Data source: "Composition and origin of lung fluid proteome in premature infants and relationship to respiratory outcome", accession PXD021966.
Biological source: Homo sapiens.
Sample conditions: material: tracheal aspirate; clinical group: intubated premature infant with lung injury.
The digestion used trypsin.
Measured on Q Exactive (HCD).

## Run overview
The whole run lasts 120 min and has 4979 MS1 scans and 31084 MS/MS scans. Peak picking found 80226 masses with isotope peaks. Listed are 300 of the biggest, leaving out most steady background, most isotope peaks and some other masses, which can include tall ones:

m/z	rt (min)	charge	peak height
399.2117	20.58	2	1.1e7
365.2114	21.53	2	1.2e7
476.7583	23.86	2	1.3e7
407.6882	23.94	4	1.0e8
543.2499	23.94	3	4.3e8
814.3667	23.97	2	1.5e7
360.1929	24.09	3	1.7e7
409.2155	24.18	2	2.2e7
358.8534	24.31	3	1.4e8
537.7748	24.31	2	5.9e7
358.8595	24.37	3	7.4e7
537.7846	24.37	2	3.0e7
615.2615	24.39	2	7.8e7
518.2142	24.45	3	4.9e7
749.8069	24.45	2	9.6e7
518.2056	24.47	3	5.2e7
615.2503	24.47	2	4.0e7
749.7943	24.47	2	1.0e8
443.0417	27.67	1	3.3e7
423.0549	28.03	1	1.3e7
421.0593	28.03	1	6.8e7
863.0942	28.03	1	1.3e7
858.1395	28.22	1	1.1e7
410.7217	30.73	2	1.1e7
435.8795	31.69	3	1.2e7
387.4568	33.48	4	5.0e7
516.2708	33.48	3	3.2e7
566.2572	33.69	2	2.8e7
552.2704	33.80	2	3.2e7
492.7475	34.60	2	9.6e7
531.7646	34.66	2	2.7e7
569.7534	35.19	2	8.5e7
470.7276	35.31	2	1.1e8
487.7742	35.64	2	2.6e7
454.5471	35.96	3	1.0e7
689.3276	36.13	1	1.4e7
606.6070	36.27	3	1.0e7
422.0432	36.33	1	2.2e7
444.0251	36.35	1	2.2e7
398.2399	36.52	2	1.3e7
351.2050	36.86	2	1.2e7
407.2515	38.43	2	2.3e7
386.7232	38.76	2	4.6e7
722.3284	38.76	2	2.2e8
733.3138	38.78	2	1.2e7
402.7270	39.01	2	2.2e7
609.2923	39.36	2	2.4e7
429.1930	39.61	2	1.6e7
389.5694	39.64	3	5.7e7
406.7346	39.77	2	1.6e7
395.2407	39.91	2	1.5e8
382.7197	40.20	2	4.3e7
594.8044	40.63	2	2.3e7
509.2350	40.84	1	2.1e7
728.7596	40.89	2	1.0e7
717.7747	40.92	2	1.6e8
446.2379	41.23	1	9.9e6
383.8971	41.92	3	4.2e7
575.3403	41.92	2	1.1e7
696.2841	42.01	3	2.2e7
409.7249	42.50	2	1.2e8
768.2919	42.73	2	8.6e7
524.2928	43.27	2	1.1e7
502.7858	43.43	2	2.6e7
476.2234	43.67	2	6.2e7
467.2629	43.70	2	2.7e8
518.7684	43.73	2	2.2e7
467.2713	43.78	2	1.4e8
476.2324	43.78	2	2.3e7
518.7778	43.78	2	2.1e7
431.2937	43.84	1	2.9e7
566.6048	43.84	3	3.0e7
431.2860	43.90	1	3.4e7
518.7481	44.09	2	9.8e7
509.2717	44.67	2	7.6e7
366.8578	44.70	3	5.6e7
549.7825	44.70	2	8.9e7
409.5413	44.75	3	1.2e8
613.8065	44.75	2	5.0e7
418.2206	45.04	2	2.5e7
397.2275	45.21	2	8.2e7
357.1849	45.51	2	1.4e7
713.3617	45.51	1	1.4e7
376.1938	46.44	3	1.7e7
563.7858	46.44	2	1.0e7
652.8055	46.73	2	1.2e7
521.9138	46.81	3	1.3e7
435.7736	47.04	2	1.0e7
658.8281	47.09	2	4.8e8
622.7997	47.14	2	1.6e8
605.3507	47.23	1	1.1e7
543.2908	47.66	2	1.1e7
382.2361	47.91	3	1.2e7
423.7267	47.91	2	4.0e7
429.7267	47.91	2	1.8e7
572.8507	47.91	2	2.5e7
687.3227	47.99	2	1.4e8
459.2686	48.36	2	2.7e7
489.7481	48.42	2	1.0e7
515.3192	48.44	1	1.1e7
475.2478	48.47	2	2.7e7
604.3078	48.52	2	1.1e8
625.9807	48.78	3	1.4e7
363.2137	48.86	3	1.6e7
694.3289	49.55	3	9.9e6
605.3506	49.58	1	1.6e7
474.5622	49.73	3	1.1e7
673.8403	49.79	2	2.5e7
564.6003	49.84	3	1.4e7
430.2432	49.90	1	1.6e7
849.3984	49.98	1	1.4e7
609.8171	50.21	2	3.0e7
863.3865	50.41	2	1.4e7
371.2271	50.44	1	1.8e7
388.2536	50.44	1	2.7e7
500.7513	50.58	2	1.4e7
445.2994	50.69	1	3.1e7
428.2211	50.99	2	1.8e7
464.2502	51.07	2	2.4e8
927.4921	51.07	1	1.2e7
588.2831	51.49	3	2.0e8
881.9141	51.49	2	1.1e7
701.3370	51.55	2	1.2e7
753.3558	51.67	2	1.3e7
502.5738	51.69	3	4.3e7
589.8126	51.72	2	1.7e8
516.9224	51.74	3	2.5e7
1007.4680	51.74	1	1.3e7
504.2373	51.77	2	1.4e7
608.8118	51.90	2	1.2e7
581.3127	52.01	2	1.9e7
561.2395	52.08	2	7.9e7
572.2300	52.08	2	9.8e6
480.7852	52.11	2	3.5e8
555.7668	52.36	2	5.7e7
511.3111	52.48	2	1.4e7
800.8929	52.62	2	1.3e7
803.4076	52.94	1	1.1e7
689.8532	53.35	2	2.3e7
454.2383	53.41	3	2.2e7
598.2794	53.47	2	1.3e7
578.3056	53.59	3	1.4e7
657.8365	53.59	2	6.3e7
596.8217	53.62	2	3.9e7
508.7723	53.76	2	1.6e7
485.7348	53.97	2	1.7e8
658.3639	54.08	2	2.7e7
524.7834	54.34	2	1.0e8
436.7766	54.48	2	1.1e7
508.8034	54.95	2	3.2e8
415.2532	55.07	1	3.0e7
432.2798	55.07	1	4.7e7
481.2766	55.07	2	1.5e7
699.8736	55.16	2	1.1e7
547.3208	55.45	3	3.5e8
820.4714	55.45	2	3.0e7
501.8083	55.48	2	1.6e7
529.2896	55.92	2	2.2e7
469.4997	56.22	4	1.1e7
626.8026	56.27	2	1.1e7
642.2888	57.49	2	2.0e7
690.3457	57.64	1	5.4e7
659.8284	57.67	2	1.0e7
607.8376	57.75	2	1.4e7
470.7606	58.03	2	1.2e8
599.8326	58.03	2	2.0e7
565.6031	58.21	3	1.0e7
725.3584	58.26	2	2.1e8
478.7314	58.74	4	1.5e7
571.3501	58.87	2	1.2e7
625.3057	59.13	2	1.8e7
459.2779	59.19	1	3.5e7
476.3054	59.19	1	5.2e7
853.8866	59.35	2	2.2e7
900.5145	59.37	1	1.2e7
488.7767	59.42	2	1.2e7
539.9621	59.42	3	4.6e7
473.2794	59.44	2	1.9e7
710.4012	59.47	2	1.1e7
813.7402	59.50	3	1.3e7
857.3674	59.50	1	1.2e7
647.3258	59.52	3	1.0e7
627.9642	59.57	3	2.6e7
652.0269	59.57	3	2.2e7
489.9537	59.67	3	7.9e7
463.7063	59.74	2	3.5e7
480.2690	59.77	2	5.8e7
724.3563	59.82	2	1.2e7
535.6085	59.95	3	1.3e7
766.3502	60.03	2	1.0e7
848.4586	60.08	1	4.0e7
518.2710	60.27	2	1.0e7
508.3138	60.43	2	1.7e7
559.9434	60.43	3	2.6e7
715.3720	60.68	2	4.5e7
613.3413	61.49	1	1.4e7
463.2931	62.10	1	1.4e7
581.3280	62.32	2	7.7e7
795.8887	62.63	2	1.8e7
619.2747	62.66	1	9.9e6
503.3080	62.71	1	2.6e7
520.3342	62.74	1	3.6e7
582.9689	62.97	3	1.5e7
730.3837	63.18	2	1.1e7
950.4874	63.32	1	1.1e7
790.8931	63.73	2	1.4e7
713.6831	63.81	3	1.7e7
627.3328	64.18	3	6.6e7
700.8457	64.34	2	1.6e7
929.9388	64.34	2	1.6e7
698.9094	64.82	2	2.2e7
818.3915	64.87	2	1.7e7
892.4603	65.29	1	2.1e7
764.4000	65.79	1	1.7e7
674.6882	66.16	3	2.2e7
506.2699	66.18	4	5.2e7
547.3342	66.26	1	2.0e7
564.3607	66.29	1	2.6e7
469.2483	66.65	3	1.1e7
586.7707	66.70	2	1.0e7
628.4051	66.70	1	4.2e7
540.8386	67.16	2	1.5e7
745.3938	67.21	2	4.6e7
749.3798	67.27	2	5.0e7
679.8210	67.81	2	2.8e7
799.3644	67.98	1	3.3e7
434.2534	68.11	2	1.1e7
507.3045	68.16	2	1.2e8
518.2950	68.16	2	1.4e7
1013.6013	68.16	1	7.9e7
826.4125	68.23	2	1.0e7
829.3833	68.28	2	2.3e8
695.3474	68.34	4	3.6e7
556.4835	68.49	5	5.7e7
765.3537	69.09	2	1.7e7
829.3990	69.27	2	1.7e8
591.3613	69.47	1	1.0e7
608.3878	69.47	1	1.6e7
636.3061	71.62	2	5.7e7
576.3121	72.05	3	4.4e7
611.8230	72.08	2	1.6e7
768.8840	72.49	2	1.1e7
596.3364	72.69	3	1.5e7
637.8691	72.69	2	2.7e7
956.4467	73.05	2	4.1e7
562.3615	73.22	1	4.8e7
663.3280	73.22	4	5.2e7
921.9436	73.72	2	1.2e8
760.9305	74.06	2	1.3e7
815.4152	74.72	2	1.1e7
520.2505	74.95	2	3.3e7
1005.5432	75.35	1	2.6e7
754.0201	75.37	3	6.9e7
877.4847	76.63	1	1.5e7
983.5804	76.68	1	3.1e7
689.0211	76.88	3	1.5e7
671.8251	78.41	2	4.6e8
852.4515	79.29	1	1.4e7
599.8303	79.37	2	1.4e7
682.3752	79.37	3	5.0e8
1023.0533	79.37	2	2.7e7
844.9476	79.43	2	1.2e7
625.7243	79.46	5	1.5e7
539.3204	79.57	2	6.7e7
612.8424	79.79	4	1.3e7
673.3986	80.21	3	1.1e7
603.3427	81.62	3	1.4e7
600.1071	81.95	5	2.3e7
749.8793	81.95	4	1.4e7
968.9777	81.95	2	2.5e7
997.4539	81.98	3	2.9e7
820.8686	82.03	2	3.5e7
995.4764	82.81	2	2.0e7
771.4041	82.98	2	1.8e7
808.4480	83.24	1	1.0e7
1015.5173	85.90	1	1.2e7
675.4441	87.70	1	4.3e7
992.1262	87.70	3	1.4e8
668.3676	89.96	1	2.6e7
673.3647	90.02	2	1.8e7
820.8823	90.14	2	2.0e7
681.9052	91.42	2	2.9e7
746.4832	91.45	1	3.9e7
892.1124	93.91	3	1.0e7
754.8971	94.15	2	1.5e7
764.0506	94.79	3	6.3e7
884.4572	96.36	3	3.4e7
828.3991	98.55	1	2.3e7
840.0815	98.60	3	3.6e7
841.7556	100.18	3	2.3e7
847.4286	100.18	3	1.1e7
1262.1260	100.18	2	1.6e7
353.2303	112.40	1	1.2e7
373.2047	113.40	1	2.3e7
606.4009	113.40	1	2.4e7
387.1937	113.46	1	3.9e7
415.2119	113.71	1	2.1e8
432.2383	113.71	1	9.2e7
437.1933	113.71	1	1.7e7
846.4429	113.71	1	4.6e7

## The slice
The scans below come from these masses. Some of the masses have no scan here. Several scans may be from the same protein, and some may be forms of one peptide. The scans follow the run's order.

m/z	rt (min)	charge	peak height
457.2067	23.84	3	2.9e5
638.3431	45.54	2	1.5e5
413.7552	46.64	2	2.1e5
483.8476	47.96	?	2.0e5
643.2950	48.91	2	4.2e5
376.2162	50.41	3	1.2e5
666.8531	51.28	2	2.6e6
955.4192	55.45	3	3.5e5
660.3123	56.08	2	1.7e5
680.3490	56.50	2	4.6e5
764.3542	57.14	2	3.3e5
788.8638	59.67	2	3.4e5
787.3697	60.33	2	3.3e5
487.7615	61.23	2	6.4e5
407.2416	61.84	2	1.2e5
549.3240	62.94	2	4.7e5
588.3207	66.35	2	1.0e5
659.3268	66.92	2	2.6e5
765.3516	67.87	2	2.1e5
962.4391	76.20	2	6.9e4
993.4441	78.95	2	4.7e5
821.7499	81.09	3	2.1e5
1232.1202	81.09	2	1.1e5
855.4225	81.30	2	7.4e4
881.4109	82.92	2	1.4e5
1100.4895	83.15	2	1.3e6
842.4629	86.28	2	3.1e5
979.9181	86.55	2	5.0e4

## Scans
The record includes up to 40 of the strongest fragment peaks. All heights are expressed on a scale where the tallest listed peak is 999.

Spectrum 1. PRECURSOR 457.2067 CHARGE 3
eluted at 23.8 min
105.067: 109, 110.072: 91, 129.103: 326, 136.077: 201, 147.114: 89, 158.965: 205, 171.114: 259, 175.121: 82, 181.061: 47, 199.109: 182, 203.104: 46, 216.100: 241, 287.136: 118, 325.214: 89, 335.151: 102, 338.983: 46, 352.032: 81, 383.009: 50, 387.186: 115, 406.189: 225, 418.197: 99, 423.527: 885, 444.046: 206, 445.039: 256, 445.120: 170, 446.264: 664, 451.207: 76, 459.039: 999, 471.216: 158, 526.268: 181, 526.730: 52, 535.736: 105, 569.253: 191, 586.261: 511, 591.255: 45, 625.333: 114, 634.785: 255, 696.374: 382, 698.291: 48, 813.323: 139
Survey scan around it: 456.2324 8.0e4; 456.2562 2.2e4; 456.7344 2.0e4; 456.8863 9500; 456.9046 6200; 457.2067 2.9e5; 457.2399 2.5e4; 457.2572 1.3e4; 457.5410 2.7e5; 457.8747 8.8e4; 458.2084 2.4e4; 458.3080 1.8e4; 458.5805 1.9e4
Match: TPTEKDEYAC[Carbamidomethyl]R
P(correct): 99%
Protein: Beta-2-microglobulin (B2M, P61769)
Fragment annotation: y1 +R (175.12), y2 +C[Carbamidomethyl] (335.15), y3 +A (406.19), y4 +Y (569.25), y5 +E (698.29), y6 +D (813.32), y7²⁺ +K (471.22), y8²⁺ +E (535.74), y9²⁺ +T (586.26), y10²⁺ +P (634.79), y10³⁺ (423.53), b2 +TP (199.11), y8-H2O²⁺ (526.73), a2 (171.11), precursor-H2O³⁺ (451.21), immonium Y (136.08)

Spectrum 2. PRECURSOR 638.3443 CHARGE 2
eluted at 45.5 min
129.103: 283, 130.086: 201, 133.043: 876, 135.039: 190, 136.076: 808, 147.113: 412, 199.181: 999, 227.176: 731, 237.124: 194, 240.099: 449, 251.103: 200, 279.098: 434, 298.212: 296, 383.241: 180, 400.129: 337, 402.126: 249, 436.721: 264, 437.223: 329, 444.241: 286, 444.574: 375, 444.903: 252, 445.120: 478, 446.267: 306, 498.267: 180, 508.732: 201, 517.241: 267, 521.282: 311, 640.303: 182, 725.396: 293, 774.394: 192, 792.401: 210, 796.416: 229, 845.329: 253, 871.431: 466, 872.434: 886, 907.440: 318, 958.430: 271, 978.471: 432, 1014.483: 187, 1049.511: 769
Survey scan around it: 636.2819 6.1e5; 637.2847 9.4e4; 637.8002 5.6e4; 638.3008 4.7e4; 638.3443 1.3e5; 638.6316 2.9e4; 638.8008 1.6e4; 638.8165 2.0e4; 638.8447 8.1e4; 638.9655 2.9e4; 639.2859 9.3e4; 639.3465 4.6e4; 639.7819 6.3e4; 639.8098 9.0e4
Match: ILAADESTGSIAK
P(correct): 90%
Protein: Fructose-bisphosphate aldolase A (ALDOA, P04075)
Fragment annotation: y1 +K (147.11), y9 (907.44), y10 +A (978.47), y11 +A (1049.51), b2 +IL (227.18), b3 +A (298.21), y1-H2O (129.10), y1-NH3 (130.09), y8-H2O (774.39), a2 (199.18)

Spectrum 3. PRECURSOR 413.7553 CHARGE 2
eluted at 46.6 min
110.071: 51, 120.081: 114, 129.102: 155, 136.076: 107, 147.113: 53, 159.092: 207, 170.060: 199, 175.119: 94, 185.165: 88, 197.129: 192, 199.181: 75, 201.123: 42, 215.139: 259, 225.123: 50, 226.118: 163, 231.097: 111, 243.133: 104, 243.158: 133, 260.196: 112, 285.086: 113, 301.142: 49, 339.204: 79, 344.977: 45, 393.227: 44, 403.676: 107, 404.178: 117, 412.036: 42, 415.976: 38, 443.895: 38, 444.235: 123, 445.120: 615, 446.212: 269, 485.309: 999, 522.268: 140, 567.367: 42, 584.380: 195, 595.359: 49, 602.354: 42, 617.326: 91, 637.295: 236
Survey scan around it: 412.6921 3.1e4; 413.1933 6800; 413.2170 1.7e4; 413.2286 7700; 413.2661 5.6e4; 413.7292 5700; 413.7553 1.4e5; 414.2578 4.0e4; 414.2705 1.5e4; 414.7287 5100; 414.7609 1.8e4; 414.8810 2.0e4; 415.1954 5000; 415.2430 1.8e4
Match: EIVPQIK
P(correct): 90%
Protein: Phosphoglycerate mutase 1 (PGAM1, P18669) (or a close relative)
Fragment annotation: y1 +K (147.11), y2 +I (260.20), y4 +PQ (485.31), y4²⁺ (243.16), y5 +V (584.38), b2 +EI (243.13), y1-H2O (129.10), b2-H2O (225.12), a2 (215.14), int PQI (339.20)

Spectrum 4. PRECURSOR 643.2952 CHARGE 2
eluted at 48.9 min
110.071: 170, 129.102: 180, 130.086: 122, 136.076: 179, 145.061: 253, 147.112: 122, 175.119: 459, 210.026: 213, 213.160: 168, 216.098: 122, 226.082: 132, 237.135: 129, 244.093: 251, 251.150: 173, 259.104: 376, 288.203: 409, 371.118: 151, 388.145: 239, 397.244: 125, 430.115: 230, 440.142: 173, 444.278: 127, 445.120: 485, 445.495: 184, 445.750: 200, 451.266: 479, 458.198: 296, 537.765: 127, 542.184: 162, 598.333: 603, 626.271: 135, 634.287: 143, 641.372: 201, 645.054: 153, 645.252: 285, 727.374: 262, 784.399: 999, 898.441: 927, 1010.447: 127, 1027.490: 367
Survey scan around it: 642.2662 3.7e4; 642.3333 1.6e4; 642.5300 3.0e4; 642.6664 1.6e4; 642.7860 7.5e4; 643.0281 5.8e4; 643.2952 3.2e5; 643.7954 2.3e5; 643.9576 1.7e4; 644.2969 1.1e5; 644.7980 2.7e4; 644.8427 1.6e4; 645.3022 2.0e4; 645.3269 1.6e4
Match: SGNENGEFYLR
P(correct): 99%
Protein: EGF-containing fibulin-like extracellular matrix protein 1 (EFEMP1, Q12805)
Fragment annotation: y1 +R (175.12), y2 +L (288.20), y3 +Y (451.27), y4 +F (598.33), y5 +E (727.37), y6 +G (784.40), y7 +N (898.44), y8 +E (1027.49), b2 +SG (145.06), b3 +N (259.10), b4 +E (388.15), b4-NH3 (371.12), b6-NH3 (542.18), precursor-H2O²⁺ (634.29), int NE-CO (216.10), int NE-H2O (226.08), int NE (244.09), immonium Y (136.08)

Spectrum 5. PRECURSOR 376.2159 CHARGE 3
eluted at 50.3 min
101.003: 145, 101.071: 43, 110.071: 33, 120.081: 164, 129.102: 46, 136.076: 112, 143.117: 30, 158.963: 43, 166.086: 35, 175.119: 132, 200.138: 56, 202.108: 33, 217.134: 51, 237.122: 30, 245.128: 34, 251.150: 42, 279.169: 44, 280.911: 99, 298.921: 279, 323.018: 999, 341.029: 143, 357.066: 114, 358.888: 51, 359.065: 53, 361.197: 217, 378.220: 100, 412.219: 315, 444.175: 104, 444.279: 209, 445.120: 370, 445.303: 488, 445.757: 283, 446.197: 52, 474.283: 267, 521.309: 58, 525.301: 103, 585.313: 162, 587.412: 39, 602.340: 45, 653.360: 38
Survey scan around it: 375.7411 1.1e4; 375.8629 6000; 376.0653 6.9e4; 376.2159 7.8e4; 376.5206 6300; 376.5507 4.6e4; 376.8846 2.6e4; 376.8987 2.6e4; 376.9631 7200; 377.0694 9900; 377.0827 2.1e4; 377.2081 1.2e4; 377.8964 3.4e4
Match: KEPGLQIWR
P(correct): 99%
Protein: Gelsolin (GSN, P06396)
Fragment annotation: y1 +R (175.12), y2 +W (361.20), y3 +I (474.28), y4 +Q (602.34), b4 (412.22), b5 +L (525.30), b6 +Q (653.36), y4-NH3 (585.31), immonium Q (101.07)

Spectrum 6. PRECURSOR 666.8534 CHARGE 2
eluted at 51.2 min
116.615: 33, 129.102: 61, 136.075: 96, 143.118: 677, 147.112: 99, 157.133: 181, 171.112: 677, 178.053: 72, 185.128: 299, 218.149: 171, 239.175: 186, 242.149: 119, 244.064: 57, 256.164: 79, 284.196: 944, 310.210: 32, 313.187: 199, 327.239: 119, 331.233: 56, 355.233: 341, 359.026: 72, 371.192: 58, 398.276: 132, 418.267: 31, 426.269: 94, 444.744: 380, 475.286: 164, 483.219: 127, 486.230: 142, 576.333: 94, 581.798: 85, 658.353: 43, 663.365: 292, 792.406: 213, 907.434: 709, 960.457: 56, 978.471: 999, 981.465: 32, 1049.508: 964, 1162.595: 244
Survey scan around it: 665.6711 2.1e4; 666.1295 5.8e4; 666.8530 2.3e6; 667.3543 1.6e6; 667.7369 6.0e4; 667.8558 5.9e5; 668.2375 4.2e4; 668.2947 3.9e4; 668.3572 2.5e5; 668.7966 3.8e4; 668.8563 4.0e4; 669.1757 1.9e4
Against scan 2, this peptide measures about 57.02 Da heavier. The peaks in common include scan 2's y1, y9, y10 and y11. Shifted by that mass: that scan's b2 to 284.20 (b3 here), b3 to 355.23 (b4 here).
Match: GILAADESTGSIAK
P(correct): 99%
Protein: Fructose-bisphosphate aldolase A (ALDOA, P04075)
Fragment annotation: y1 +K (147.11), y2 +A (218.15), y3 +I (331.23), y4 +S (418.27), y5 +G (475.29), y6 +T (576.33), y7 +S (663.37), y8 +E (792.41), y9 +D (907.43), y10 +A (978.47), y11 +A (1049.51), y12 +L (1162.60), y12²⁺ (581.80), b2 +GI (171.11), b3 +L (284.20), b4 +A (355.23), b5 +A (426.27), y1-H2O (129.10), y10-H2O (960.46), a2 (143.12), a4 (327.24), a5 (398.28), int LA-CO (157.13), int LA (185.13), int LAA (256.16), int LAAD (371.19)

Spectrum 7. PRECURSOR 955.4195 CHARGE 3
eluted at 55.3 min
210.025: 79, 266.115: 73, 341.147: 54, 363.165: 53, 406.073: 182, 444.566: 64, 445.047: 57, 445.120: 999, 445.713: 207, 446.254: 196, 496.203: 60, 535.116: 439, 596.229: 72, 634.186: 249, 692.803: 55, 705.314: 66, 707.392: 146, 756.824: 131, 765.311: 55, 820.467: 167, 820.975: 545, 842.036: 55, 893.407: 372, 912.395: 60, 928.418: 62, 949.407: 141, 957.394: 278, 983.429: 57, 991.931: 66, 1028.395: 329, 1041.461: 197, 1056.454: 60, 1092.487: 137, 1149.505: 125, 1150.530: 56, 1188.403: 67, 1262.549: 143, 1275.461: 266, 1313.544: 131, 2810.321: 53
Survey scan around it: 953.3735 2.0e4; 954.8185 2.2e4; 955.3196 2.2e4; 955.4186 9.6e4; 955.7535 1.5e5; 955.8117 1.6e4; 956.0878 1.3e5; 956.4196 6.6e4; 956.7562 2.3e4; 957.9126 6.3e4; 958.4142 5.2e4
Match: EGPGPEDTVQDNLGAAGAEEEQEEHQK
P(correct): 90%
Protein: Lymphocyte-specific protein 1 (LSP1, P33241)
Fragment annotation: y8 (1056.45), y11 +GAE (1313.54), y12²⁺ +A (692.80), y14²⁺ +GA (756.82), y18²⁺ (991.93), y19²⁺ +V (1041.46), y21²⁺ +DT (1149.51), y23²⁺ +PE (1262.55), y26³⁺ +GPG (912.40), b4 (341.15), y18-NH3²⁺ (983.43), b3-H2O (266.12), b8-H2O (765.31), precursor-H2O³⁺ (949.41)

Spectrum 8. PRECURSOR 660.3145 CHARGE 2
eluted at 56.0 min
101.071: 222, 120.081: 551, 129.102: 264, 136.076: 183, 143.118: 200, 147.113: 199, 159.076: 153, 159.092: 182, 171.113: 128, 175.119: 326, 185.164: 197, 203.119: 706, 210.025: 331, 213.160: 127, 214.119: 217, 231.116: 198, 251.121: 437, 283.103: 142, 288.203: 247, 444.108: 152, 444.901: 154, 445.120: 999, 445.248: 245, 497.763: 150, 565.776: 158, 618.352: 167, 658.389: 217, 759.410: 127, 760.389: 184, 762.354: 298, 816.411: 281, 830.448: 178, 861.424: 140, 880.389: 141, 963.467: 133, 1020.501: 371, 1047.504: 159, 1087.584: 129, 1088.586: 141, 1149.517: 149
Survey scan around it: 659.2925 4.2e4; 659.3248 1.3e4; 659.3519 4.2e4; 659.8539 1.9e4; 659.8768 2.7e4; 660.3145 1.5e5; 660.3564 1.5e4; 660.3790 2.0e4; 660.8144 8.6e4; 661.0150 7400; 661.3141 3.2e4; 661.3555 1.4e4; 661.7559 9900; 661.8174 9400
Match: GNQGFNNNWLR
P(correct): 99%
Protein: Cartilage acidic protein 1 (CRTAC1, Q9NQ79)
Fragment annotation: y1 +R (175.12), y2 +L (288.20), y6 (816.41), y8 +GF (1020.50), b3-NH3 (283.10), immonium Q (101.07), immonium F (120.08), immonium W (159.09)

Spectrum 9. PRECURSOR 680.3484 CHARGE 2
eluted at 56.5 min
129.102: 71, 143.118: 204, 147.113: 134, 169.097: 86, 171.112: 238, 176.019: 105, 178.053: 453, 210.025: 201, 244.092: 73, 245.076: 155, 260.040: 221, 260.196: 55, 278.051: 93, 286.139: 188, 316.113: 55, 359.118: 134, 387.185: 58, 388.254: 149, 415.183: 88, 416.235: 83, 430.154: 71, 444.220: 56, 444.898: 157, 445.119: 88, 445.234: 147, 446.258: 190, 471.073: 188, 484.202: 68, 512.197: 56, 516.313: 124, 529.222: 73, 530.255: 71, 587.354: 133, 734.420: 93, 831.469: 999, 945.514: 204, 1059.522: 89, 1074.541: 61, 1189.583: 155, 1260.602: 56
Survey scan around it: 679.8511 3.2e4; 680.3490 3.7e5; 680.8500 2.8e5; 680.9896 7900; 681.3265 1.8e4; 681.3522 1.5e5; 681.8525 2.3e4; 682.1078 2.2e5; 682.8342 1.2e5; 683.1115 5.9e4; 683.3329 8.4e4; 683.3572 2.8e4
Match: VADENPFAQGALK
P(correct): 99%
Protein: Gelsolin (GSN, P06396)
Fragment annotation: y1 +K (147.11), y2 +L (260.20), y4 +GA (388.25), y5 +Q (516.31), y6 +A (587.35), y7 +F (734.42), y8 +P (831.47), y8²⁺ (416.24), y9 +N (945.51), y11 +DE (1189.58), b2 +VA (171.11), b3 +D (286.14), b4 +E (415.18), b5 +N (529.22), y1-H2O (129.10), b5-NH3 (512.20), a2 (143.12), a4 (387.19), int EN (244.09), int DE (245.08), int ADE (316.11), int DEN (359.12), int ADEN (430.15), int PFAQ (444.22)

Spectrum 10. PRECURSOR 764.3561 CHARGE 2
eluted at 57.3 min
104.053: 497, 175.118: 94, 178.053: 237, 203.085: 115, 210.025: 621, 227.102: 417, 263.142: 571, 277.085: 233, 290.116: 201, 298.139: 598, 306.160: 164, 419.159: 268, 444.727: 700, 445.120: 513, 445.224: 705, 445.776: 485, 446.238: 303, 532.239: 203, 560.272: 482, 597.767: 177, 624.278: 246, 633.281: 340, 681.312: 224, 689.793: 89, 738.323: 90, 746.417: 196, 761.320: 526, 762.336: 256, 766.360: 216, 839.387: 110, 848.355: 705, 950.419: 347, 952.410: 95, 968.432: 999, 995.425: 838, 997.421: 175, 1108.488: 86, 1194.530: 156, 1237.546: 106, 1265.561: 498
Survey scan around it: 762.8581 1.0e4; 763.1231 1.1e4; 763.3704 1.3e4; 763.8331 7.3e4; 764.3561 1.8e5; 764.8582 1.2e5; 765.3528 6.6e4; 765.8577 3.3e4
Match: VHVSEEGTEPEAML
P(correct): 85%
Protein: Gelsolin (GSN, P06396)
Fragment annotation: y2 +ML (263.14), y5 +PEA (560.27), b6 (681.31), b8 +GT (839.39), b9 +E (968.43), b11 +PE (1194.53), b11²⁺ (597.77), b12 +A (1265.56), b12²⁺ (633.28), b9-H2O (950.42), b12-H2O²⁺ (624.28), b13-H2O²⁺ (689.79), int PEA (298.14), immonium M (104.05)

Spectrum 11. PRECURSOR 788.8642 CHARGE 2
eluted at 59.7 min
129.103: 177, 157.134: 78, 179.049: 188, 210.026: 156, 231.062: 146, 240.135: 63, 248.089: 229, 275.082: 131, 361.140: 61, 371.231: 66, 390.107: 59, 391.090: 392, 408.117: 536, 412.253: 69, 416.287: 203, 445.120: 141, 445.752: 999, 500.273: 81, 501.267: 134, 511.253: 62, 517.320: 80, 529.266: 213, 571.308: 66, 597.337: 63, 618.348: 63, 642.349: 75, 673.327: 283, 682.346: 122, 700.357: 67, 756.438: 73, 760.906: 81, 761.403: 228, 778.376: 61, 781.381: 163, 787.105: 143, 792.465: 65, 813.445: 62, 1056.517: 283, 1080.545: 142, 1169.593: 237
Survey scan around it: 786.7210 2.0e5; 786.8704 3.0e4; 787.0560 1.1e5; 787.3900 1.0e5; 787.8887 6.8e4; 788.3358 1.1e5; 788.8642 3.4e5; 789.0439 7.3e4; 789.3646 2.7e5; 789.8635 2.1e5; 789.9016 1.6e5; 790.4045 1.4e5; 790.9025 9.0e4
Match: EKIEAELQDIC[Carbamidomethyl]ND
P(correct): 99%
Protein: 14-3-3 protein beta/alpha (YWHAB, P31946)
Fragment annotation: y2 +ND (248.09), y3 +C[Carbamidomethyl] (408.12), b3 +EKI (371.23), b4 +E (500.27), b5 +A (571.31), b6 +E (700.36), b7 +L (813.45), b9 +QD (1056.52), b10 +I (1169.59), y2-NH3 (231.06), y3-H2O (390.11), y3-NH3 (391.09), b2-H2O (240.14), b6-H2O (682.35)

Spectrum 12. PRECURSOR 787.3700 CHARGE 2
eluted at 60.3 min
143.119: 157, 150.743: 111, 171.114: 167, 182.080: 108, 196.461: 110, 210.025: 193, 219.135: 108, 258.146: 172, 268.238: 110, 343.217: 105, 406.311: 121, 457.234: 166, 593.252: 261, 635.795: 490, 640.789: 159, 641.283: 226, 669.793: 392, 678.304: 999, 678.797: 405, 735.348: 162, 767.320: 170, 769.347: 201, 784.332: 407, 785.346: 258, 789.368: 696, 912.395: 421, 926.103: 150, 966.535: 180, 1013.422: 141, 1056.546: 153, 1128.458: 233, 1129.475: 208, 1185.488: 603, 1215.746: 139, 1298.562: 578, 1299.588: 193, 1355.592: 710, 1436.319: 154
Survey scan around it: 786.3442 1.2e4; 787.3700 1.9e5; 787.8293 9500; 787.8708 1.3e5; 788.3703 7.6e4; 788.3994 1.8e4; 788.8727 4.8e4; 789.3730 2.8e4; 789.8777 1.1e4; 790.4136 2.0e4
Match: NWRDPDQTDGLGLS
P(correct): 99%
Protein: Gelsolin (GSN, P06396)
Fragment annotation: y2 +LS (219.14), b3 +NWR (457.23), b6 +DPD (784.33), b7 +Q (912.40), b9 +TD (1128.46), b10 +G (1185.49), b10²⁺ (593.25), b11 +L (1298.56), b12 +G (1355.59), b12²⁺ (678.30), y3-H2O (258.15), b6-NH3 (767.32), b11-H2O²⁺ (640.79), b11-NH3²⁺ (641.28), b12-NH3²⁺ (669.79), int GL-CO (143.12), int GL (171.11)

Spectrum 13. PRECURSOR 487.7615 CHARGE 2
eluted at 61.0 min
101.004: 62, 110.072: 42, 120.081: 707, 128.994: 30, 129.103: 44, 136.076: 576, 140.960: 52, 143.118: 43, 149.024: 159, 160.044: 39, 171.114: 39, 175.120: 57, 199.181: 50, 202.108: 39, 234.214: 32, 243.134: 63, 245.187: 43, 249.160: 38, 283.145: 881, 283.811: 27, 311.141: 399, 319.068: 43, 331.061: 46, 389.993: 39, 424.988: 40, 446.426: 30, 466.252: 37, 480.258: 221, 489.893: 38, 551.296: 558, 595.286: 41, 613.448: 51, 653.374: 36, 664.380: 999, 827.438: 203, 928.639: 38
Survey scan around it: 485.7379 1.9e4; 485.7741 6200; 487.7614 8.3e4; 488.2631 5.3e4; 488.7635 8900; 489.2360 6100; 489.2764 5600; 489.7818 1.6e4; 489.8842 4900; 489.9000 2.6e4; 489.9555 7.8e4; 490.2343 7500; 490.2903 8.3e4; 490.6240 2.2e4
Match: YFLRGYR
P(correct): 45%
Protein: Dephospho-CoA kinase domain-containing protein (DCAKD, Q8WVC6), if the peptide is right
Fragment annotation: y1 +R (175.12), y4 +RGY (551.30), y5 +L (664.38), b2 +YF (311.14), a2 (283.15), immonium F (120.08), immonium Y (136.08)

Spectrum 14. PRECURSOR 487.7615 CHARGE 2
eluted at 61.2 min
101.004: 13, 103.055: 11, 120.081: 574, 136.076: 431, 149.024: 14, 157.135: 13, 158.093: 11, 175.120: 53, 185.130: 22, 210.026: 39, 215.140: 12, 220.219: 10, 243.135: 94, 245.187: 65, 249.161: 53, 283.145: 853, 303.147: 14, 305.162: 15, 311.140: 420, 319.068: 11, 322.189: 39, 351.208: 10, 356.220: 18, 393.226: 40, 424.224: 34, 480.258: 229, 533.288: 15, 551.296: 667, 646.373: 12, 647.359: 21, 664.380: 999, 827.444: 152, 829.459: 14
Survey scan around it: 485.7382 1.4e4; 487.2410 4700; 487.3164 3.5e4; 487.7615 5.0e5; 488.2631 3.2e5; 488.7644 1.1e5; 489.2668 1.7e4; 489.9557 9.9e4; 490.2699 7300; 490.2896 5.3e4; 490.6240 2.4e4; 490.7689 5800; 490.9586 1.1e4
Match: YFLRGYR
P(correct): 50%
Protein: Dephospho-CoA kinase domain-containing protein (DCAKD, Q8WVC6), if the peptide is right
Fragment annotation: y1 +R (175.12), y4 +RGY (551.30), y5 +L (664.38), b2 +YF (311.14), b3 +L (424.22), y1-NH3 (158.09), y5-NH3 (647.36), a2 (283.15), immonium F (120.08), immonium Y (136.08)

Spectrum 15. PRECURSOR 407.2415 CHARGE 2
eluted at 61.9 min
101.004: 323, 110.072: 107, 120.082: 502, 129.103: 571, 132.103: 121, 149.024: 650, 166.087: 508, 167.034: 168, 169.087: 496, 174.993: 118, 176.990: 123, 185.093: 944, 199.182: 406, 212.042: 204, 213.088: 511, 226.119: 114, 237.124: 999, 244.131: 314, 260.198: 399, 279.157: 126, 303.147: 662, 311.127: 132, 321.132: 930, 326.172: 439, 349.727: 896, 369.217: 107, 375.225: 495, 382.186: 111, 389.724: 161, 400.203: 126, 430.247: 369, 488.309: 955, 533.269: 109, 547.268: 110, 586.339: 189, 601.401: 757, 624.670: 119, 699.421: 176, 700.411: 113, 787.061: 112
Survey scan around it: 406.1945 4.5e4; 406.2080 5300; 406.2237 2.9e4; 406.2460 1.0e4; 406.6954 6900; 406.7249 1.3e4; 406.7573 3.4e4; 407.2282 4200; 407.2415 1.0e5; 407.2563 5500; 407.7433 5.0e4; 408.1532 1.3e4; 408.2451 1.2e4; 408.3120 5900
Match: DPLDLLK
P(correct): 85%
Protein: FERM and PDZ domain-containing protein 1 (FRMPD1, Q5SYB0)
Fragment annotation: y2 +LK (260.20), y4 +DL (488.31), y6²⁺ +PL (349.73), b2 +DP (213.09), b3 +L (326.17), y1-H2O (129.10), a2 (185.09)

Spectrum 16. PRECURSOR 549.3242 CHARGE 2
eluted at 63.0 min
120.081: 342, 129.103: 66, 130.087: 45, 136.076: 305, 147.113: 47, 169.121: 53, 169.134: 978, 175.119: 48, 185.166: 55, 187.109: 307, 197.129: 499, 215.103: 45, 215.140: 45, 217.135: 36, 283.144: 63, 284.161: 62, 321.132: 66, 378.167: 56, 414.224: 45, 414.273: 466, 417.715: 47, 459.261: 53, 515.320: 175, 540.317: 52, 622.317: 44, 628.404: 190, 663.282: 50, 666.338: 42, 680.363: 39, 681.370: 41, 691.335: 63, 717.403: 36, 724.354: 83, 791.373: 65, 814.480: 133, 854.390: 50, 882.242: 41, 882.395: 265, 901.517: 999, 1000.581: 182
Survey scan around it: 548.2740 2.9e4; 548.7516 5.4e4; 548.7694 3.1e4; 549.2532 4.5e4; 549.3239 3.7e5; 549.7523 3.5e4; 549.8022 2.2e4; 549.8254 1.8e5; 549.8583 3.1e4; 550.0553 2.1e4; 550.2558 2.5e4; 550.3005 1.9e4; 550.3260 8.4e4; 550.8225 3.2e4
Match: PVSWITPGLK
P(correct): 99%
Protein: Alpha-1B-glycoprotein (A1BG, P04217)
Fragment annotation: y1 +K (147.11), y4 +PGL (414.27), y5 +T (515.32), y6 +I (628.40), y7 +W (814.48), y8 +S (901.52), y9 +V (1000.58), b2 +PV (197.13), b3 +S (284.16), y1-H2O (129.10), y1-NH3 (130.09), a2 (169.13), precursor-H2O²⁺ (540.32), int VS (187.11), int IT (215.14)

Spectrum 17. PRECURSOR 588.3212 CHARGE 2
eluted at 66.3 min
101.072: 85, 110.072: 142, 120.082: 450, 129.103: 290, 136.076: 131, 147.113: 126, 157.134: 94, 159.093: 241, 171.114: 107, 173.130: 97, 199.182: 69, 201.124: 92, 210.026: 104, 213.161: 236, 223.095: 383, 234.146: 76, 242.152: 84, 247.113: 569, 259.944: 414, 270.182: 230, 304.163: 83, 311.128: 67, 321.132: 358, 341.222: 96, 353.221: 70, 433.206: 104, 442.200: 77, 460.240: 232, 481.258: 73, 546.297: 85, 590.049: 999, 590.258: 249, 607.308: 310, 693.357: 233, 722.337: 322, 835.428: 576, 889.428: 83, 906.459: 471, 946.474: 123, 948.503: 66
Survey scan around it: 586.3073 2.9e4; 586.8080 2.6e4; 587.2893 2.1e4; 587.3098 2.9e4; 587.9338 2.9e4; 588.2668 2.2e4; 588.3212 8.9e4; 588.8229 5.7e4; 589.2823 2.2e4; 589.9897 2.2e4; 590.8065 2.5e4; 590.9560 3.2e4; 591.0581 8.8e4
Match: VGLAIDFPESK
P(correct): 99%
Protein: Prolow-density lipoprotein receptor-related protein 1 (LRP1, Q07954)
Fragment annotation: y1 +K (147.11), y2 +S (234.15), y4 +PE (460.24), y5 +F (607.31), y5²⁺ (304.16), y6 +D (722.34), y7 +I (835.43), y8 +A (906.46), b3 +VGL (270.18), b4 +A (341.22), y8-NH3 (889.43), a2 (129.10), int GLA (242.15), immonium F (120.08)

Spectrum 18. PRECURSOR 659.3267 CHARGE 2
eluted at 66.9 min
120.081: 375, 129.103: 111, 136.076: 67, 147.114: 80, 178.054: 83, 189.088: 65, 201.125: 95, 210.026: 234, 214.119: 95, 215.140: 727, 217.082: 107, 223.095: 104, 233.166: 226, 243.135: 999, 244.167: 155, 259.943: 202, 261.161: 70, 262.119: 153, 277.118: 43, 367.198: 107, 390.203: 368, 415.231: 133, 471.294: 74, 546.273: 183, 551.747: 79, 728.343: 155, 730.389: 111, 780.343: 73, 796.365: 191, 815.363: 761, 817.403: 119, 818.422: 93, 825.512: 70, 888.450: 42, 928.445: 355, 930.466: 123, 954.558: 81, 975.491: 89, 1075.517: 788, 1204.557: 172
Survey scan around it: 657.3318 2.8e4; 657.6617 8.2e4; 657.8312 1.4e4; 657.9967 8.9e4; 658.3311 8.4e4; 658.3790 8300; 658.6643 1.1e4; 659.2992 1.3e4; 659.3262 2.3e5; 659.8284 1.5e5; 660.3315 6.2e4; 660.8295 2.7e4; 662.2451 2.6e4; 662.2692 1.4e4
Match: IEFISTMEGYK
P(correct): 99%
Protein: Gamma-glutamyl hydrolase (GGH, Q92820)
Fragment annotation: y1 +K (147.11), y3 +GY (367.20), y7 (815.36), y8 +I (928.45), y9 +F (1075.52), y10 +E (1204.56), b2 +IE (243.14), b3 +F (390.20), y1-H2O (129.10), a2 (215.14), int ST (189.09), int IS (201.13), int FI-CO (233.17), int FI (261.16), int EF (277.12), immonium F (120.08), immonium Y (136.08)

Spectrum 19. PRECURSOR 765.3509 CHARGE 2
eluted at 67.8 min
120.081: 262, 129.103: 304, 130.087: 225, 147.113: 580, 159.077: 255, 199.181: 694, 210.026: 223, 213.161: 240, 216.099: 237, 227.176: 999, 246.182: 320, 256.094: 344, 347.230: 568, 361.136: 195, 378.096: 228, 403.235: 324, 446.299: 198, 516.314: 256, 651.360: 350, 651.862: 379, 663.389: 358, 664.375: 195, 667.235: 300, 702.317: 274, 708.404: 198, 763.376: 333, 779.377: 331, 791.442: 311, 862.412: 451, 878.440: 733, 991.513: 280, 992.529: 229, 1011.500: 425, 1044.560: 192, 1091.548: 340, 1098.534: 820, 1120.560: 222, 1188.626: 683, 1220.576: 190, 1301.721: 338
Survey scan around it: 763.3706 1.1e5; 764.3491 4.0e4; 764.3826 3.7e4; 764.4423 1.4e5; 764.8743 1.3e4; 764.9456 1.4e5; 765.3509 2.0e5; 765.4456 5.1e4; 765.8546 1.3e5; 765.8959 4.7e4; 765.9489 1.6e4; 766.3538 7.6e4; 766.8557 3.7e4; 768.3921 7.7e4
Match: GTDSASGMDYWIVK
P(correct): 99%
Protein: Dipeptidyl peptidase 1 (CTSC, P53634)
Fragment annotation: y1 +K (147.11), y2 +V (246.18), y5 +YWI (708.40), y8 +GMD (1011.50), y9 +S (1098.53), b2 +GT (159.08), b4 +DS (361.14), y1-H2O (129.10), y1-NH3 (130.09), b3-H2O (256.09), int ASG (216.10)

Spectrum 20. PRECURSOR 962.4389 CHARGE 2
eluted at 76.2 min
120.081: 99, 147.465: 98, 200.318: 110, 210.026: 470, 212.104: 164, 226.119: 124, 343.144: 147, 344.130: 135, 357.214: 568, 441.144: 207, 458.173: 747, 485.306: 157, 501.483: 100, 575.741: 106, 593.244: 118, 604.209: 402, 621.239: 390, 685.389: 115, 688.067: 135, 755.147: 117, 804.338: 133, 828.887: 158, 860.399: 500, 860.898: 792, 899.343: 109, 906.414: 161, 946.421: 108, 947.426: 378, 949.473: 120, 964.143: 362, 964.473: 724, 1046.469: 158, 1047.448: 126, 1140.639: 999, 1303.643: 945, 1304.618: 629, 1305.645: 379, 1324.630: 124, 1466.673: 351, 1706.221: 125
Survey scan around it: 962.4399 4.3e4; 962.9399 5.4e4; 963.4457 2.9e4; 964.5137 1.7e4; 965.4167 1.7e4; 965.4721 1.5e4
Match: NPMDYPVEDAFC[Carbamidomethyl]KPQL
P(correct): 90%
Protein: Retinoic acid-induced protein 3 (GPRC5A, Q8NFJ5)
Fragment annotation: y3 +PQL (357.21), y4 +K (485.31), y11 (1303.64), b2 +NP (212.10), b3 +M (343.14), b4 +D (458.17), b5 +Y (621.24), b4-NH3 (441.14), b5-NH3 (604.21), a5 (593.24), int PMD (344.13), immonium F (120.08)

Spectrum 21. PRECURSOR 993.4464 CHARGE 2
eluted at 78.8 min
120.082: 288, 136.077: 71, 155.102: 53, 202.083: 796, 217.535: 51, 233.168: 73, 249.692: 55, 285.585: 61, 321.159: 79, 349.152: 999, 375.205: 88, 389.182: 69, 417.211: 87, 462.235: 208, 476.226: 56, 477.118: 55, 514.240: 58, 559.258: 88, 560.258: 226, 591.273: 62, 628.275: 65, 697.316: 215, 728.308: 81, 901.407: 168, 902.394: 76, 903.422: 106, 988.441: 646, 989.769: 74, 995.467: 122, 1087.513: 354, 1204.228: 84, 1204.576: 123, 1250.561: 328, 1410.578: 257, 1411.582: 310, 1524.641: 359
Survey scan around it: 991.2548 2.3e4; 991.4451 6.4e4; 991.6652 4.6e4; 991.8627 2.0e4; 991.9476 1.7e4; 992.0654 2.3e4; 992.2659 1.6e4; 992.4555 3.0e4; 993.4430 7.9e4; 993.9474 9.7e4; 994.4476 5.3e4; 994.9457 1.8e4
Match: SNFLNC[Carbamidomethyl]YVSGFHPSDIE
P(correct): 99%
Protein: Beta-2-microglobulin (B2M, P61769)
Fragment annotation: y5 (560.26), y6 +H (697.32), y8 +GF (901.41), y9 +S (988.44), y10 +V (1087.51), y11 +Y (1250.56), y13 +NC[Carbamidomethyl] (1524.64), b2 +SN (202.08), b3 +F (349.15), b4 +L (462.24), b5-NH3 (559.26), a3 (321.16), int NFL (375.21), immonium F (120.08), immonium Y (136.08)

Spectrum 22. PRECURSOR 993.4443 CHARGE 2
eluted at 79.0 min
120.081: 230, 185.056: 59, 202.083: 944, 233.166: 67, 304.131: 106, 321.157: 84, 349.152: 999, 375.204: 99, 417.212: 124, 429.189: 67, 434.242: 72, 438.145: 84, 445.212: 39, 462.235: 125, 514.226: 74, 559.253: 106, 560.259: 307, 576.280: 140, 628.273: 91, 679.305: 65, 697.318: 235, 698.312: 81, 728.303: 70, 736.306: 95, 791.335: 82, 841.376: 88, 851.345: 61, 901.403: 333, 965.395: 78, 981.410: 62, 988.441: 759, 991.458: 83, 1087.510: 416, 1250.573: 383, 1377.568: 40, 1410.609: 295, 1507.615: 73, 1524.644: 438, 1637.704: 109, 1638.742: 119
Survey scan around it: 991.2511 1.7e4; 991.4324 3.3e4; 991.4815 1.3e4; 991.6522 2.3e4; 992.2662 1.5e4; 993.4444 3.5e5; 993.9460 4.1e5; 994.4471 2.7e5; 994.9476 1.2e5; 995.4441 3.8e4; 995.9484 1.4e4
Same precursor as scan 21 and at about the same time. Recurring here: that scan's b4, y5, y6, y8, y9, y10, y11 and y13.
Match: SNFLNC[Carbamidomethyl]YVSGFHPSDIE
P(correct): 99%
Protein: Beta-2-microglobulin (B2M, P61769)
Fragment annotation: y5 (560.26), y6 +H (697.32), y8 +GF (901.40), y9 +S (988.44), y10 +V (1087.51), y11 +Y (1250.57), y12 +C[Carbamidomethyl] (1410.61), y13 +N (1524.64), b2 +SN (202.08), b3 +F (349.15), b4 +L (462.24), b5 +N (576.28), b6 +C[Carbamidomethyl] (736.31), y6-H2O (679.31), y13-NH3 (1507.62), b2-NH3 (185.06), b4-NH3 (445.21), b5-NH3 (559.25), b8-NH3 (981.41), a3 (321.16), a4 (434.24), int NFL (375.20), int SGFH (429.19), int NC[Carbamidomethyl]Y (438.15), immonium F (120.08)

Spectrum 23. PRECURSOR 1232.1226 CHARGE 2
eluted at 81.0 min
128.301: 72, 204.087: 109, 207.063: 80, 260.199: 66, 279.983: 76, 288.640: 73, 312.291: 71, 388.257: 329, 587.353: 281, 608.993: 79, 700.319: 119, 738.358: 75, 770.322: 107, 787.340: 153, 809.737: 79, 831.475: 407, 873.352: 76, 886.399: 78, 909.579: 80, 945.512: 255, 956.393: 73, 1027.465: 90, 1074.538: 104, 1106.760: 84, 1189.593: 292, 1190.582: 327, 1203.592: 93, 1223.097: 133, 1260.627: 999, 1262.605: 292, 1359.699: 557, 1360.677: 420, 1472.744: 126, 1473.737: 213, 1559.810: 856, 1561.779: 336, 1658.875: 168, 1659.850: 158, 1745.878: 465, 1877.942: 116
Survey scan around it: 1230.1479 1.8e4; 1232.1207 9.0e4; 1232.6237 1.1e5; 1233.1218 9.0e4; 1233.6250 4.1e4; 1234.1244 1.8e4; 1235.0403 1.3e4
Against scan 9, the neutral mass is about 1103.55 Da heavier. The peaks in common include that scan's y2, y4, y6, y8, y9 and y11.
Match: VSNGAGTMSVSLVADENPFAQGALK
P(correct): 99%
Protein: Gelsolin (GSN, P06396)
Fragment annotation: y2 +LK (260.20), y4 +GA (388.26), y6 +AQ (587.35), y8 +PF (831.48), y9 +N (945.51), y10 +E (1074.54), y11 +D (1189.59), y12 +A (1260.63), y13 +V (1359.70), y15 +SL (1559.81), y16 +V (1658.88), y17 +S (1745.88), b13 (1203.59), b8-H2O (700.32), b9-H2O (787.34), b10-H2O (886.40), precursor-H2O²⁺ (1223.10)

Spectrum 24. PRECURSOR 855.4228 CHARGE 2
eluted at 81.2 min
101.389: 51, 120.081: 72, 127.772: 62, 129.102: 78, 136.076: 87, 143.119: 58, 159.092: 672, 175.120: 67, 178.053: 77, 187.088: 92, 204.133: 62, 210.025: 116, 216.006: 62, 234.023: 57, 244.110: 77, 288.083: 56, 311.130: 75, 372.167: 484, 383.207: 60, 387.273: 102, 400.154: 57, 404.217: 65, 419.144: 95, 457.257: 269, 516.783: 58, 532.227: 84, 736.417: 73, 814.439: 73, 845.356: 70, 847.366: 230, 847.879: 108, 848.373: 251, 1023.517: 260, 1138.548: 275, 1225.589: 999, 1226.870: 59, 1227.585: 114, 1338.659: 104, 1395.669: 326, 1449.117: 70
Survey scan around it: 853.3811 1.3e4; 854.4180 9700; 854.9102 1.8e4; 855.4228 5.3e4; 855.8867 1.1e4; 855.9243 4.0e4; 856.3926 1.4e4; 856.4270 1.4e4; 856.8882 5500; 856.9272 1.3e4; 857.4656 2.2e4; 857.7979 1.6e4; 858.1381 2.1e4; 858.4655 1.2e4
Match: AGWGISDGTEYWIVR
P(correct): 99%
Protein: Cathepsin Z (CTSZ, Q9UBR2)
Fragment annotation: y1 +R (175.12), y3 +IV (387.27), y5 +YW (736.42), y8 +GTE (1023.52), y9 +D (1138.55), y10 +S (1225.59), y11 +I (1338.66), y12 +G (1395.67), b4 (372.17), int GW (244.11), immonium Y (136.08), immonium W (159.09)

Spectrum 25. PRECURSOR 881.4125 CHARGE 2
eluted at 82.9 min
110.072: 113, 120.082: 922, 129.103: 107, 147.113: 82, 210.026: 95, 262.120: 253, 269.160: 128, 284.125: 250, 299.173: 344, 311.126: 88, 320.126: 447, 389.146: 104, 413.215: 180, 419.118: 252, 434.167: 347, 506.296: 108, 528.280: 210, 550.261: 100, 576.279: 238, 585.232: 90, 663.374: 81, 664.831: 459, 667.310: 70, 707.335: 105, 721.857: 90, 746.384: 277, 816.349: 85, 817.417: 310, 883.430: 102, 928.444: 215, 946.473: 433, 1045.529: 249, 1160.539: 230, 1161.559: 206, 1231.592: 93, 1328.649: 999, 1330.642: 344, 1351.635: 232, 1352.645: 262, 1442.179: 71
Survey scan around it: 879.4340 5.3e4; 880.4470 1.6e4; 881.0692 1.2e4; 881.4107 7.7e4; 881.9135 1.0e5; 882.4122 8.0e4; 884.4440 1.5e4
Match: DGFNPADVEAGLYGSHL
P(correct): 99%
Protein: Methanethiol oxidase (SELENBP1, Q13228)
Fragment annotation: y2 +HL (269.16), y4 +GS (413.22), y5 +Y (576.28), y7 +GL (746.38), y8 +A (817.42), y9 +E (946.47), y10 +V (1045.53), y11 +D (1160.54), y12 +A (1231.59), y13 +P (1328.65), y13²⁺ (664.83), y14²⁺ +N (721.86), b3 +DGF (320.13), b4 +N (434.17), b8 (816.35), y9-H2O (928.44), b6-NH3 (585.23), int FN (262.12), int PAD (284.13), immonium H (110.07), immonium F (120.08)

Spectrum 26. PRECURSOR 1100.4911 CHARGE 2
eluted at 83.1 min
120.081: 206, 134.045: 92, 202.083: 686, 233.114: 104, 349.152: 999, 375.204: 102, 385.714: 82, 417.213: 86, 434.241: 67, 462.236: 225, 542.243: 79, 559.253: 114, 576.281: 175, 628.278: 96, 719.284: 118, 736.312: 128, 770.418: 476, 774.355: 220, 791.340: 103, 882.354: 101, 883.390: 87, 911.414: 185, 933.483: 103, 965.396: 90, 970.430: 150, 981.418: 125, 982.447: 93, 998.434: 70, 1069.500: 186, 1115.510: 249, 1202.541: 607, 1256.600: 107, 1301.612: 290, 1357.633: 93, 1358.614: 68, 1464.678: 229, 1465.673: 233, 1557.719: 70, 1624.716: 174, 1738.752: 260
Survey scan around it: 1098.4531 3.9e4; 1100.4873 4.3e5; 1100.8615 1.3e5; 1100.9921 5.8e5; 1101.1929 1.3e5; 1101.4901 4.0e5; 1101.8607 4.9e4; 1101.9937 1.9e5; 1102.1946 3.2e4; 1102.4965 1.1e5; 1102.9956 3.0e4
Relative to scan 21, this peptide measures about 214.09 Da heavier. The peaks in common include scan 21's b2, b3 and b4. Shifted by that mass: scan 21's y5 to 774.36 (y7 here), y6 to 911.41 (y8 here), y8 to 1115.51 (y10 here), y9 to 1202.54 (y11 here), y10 to 1301.61 (y12 here).
Match: SNFLNC[Carbamidomethyl]YVSGFHPSDIEVD
P(correct): 99%
Protein: Beta-2-microglobulin (B2M, P61769)
Fragment annotation: y1 +D (134.05), y2 +V (233.11), y7 (774.36), y8 +H (911.41), y10 +GF (1115.51), y11 +S (1202.54), y12 +V (1301.61), y13 +Y (1464.68), y14 +C[Carbamidomethyl] (1624.72), y15 +N (1738.75), b2 +SN (202.08), b3 +F (349.15), b4 +L (462.24), b5 +N (576.28), b6 +C[Carbamidomethyl] (736.31), b8 +YV (998.43), b5-NH3 (559.25), b6-NH3 (719.28), b7-NH3 (882.35), b8-NH3 (981.42), a4 (434.24), int NFL (375.20), immonium F (120.08), y13+i (1465.67)

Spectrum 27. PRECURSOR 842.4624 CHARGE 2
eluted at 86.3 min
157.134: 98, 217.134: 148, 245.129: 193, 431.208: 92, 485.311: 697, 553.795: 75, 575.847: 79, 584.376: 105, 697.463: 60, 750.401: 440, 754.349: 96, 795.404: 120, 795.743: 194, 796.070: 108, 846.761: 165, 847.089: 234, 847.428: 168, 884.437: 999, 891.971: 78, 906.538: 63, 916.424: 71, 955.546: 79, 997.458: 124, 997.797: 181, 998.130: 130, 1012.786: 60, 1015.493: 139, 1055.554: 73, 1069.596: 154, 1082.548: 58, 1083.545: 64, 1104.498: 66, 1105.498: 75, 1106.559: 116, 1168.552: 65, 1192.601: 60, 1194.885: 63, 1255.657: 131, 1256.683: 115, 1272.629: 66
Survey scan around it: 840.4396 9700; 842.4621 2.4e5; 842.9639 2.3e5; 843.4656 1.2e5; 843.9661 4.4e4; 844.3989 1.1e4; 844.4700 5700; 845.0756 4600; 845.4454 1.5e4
Match: ALPFWNEEIVPQIK
P(correct): 99%
Protein: Phosphoglycerate mutase 1 (PGAM1, P18669) (or a close relative)
Fragment annotation: y4 (485.31), y5 +V (584.38), y6 +I (697.46), y8 +EE (955.55), y9 +N (1069.60), y10 +W (1255.66), y12²⁺ +PF (750.40), b9-H2O (1082.55), a2 (157.13), int PFW (431.21), b9-H2O+i (1083.55)

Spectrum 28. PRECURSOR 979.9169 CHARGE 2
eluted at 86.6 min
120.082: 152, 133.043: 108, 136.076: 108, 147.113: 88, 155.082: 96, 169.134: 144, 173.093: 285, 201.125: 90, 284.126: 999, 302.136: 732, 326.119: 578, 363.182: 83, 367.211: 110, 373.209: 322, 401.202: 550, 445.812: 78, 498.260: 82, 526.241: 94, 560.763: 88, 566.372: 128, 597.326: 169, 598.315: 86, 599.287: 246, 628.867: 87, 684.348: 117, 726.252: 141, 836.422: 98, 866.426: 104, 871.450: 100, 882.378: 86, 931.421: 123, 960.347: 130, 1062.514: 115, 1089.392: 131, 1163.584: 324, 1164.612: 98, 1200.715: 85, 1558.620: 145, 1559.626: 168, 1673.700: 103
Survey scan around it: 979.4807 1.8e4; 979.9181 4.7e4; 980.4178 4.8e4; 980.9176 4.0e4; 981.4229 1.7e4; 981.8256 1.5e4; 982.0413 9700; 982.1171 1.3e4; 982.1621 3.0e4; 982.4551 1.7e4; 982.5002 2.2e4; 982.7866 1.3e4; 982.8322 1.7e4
Match: ATEVPVSWESFNNGDC[Carbamidomethyl]F
P(correct): 99%
Protein: Gelsolin (GSN, P06396)
Fragment annotation: y2 +C[Carbamidomethyl]F (326.12), y6 (726.25), y8 +SF (960.35), y9 +E (1089.39), y13 (1558.62), b2 +AT (173.09), b3 +E (302.14), b4 +V (401.20), b5 +P (498.26), b6 +V (597.33), b7 +S (684.35), b2-H2O (155.08), b3-H2O (284.13), a4 (373.21), int PVSWE (599.29), immonium F (120.08), immonium C(cam) (133.04), y13+i (1559.63)

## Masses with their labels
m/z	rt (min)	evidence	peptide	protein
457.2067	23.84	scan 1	TPTEKDEYAC[Carbamidomethyl]R	B2M
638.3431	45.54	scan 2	ILAADESTGSIAK	ALDOA
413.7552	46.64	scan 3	EIVPQIK	PGAM1 (or a close relative)
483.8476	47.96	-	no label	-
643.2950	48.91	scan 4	SGNENGEFYLR	EFEMP1
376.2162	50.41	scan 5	KEPGLQIWR	GSN
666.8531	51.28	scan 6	GILAADESTGSIAK	ALDOA
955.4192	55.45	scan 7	EGPGPEDTVQDNLGAAGAEEEQEEHQK	LSP1
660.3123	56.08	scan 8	GNQGFNNNWLR	CRTAC1
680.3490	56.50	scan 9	VADENPFAQGALK	GSN
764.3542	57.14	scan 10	VHVSEEGTEPEAML	GSN
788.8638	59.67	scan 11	EKIEAELQDIC[Carbamidomethyl]ND	YWHAB
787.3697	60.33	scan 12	NWRDPDQTDGLGLS	GSN
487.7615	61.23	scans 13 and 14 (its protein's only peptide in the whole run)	YFLRGYR (uncertain)	DCAKD, if the peptide is right (rests on one peptide)
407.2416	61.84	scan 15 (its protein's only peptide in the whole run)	DPLDLLK	FRMPD1 (rests on one peptide)
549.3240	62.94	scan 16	PVSWITPGLK	A1BG
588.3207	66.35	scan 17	VGLAIDFPESK	LRP1
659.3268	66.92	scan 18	IEFISTMEGYK	GGH
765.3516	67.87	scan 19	GTDSASGMDYWIVK	CTSC
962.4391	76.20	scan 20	NPMDYPVEDAFC[Carbamidomethyl]KPQL	GPRC5A
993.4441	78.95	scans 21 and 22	SNFLNC[Carbamidomethyl]YVSGFHPSDIE	B2M
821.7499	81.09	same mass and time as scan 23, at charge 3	VSNGAGTMSVSLVADENPFAQGALK	GSN
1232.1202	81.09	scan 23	VSNGAGTMSVSLVADENPFAQGALK	GSN
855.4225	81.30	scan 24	AGWGISDGTEYWIVR	CTSZ
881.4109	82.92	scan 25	DGFNPADVEAGLYGSHL	SELENBP1
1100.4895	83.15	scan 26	SNFLNC[Carbamidomethyl]YVSGFHPSDIEVD	B2M
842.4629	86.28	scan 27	ALPFWNEEIVPQIK	PGAM1 (or a close relative)
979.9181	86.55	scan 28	ATEVPVSWESFNNGDC[Carbamidomethyl]F	GSN

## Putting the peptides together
- Scans 1, 21, 22 and 26: 3 peptides of Beta-2-microglobulin (B2M, P61769). These scans cover residues 40-58 and 91-101 of its 119 residues.
- Scans 2 and 6: 2 peptides of Fructose-bisphosphate aldolase A (ALDOA, P04075). These scans cover residues 29-42 of its 364 residues.
- Scans 3 and 27: 2 peptides of Phosphoglycerate mutase 1 (PGAM1, P18669). These scans cover residues 163-176 of its 254 residues. Each could also come from a close relative.
- Scans 5, 9, 10, 12, 23 and 28: 6 peptides of Gelsolin (GSN, P06396). These scans cover residues 64-72, 200-216, 258-271, 303-327 and 395-408 of its 782 residues.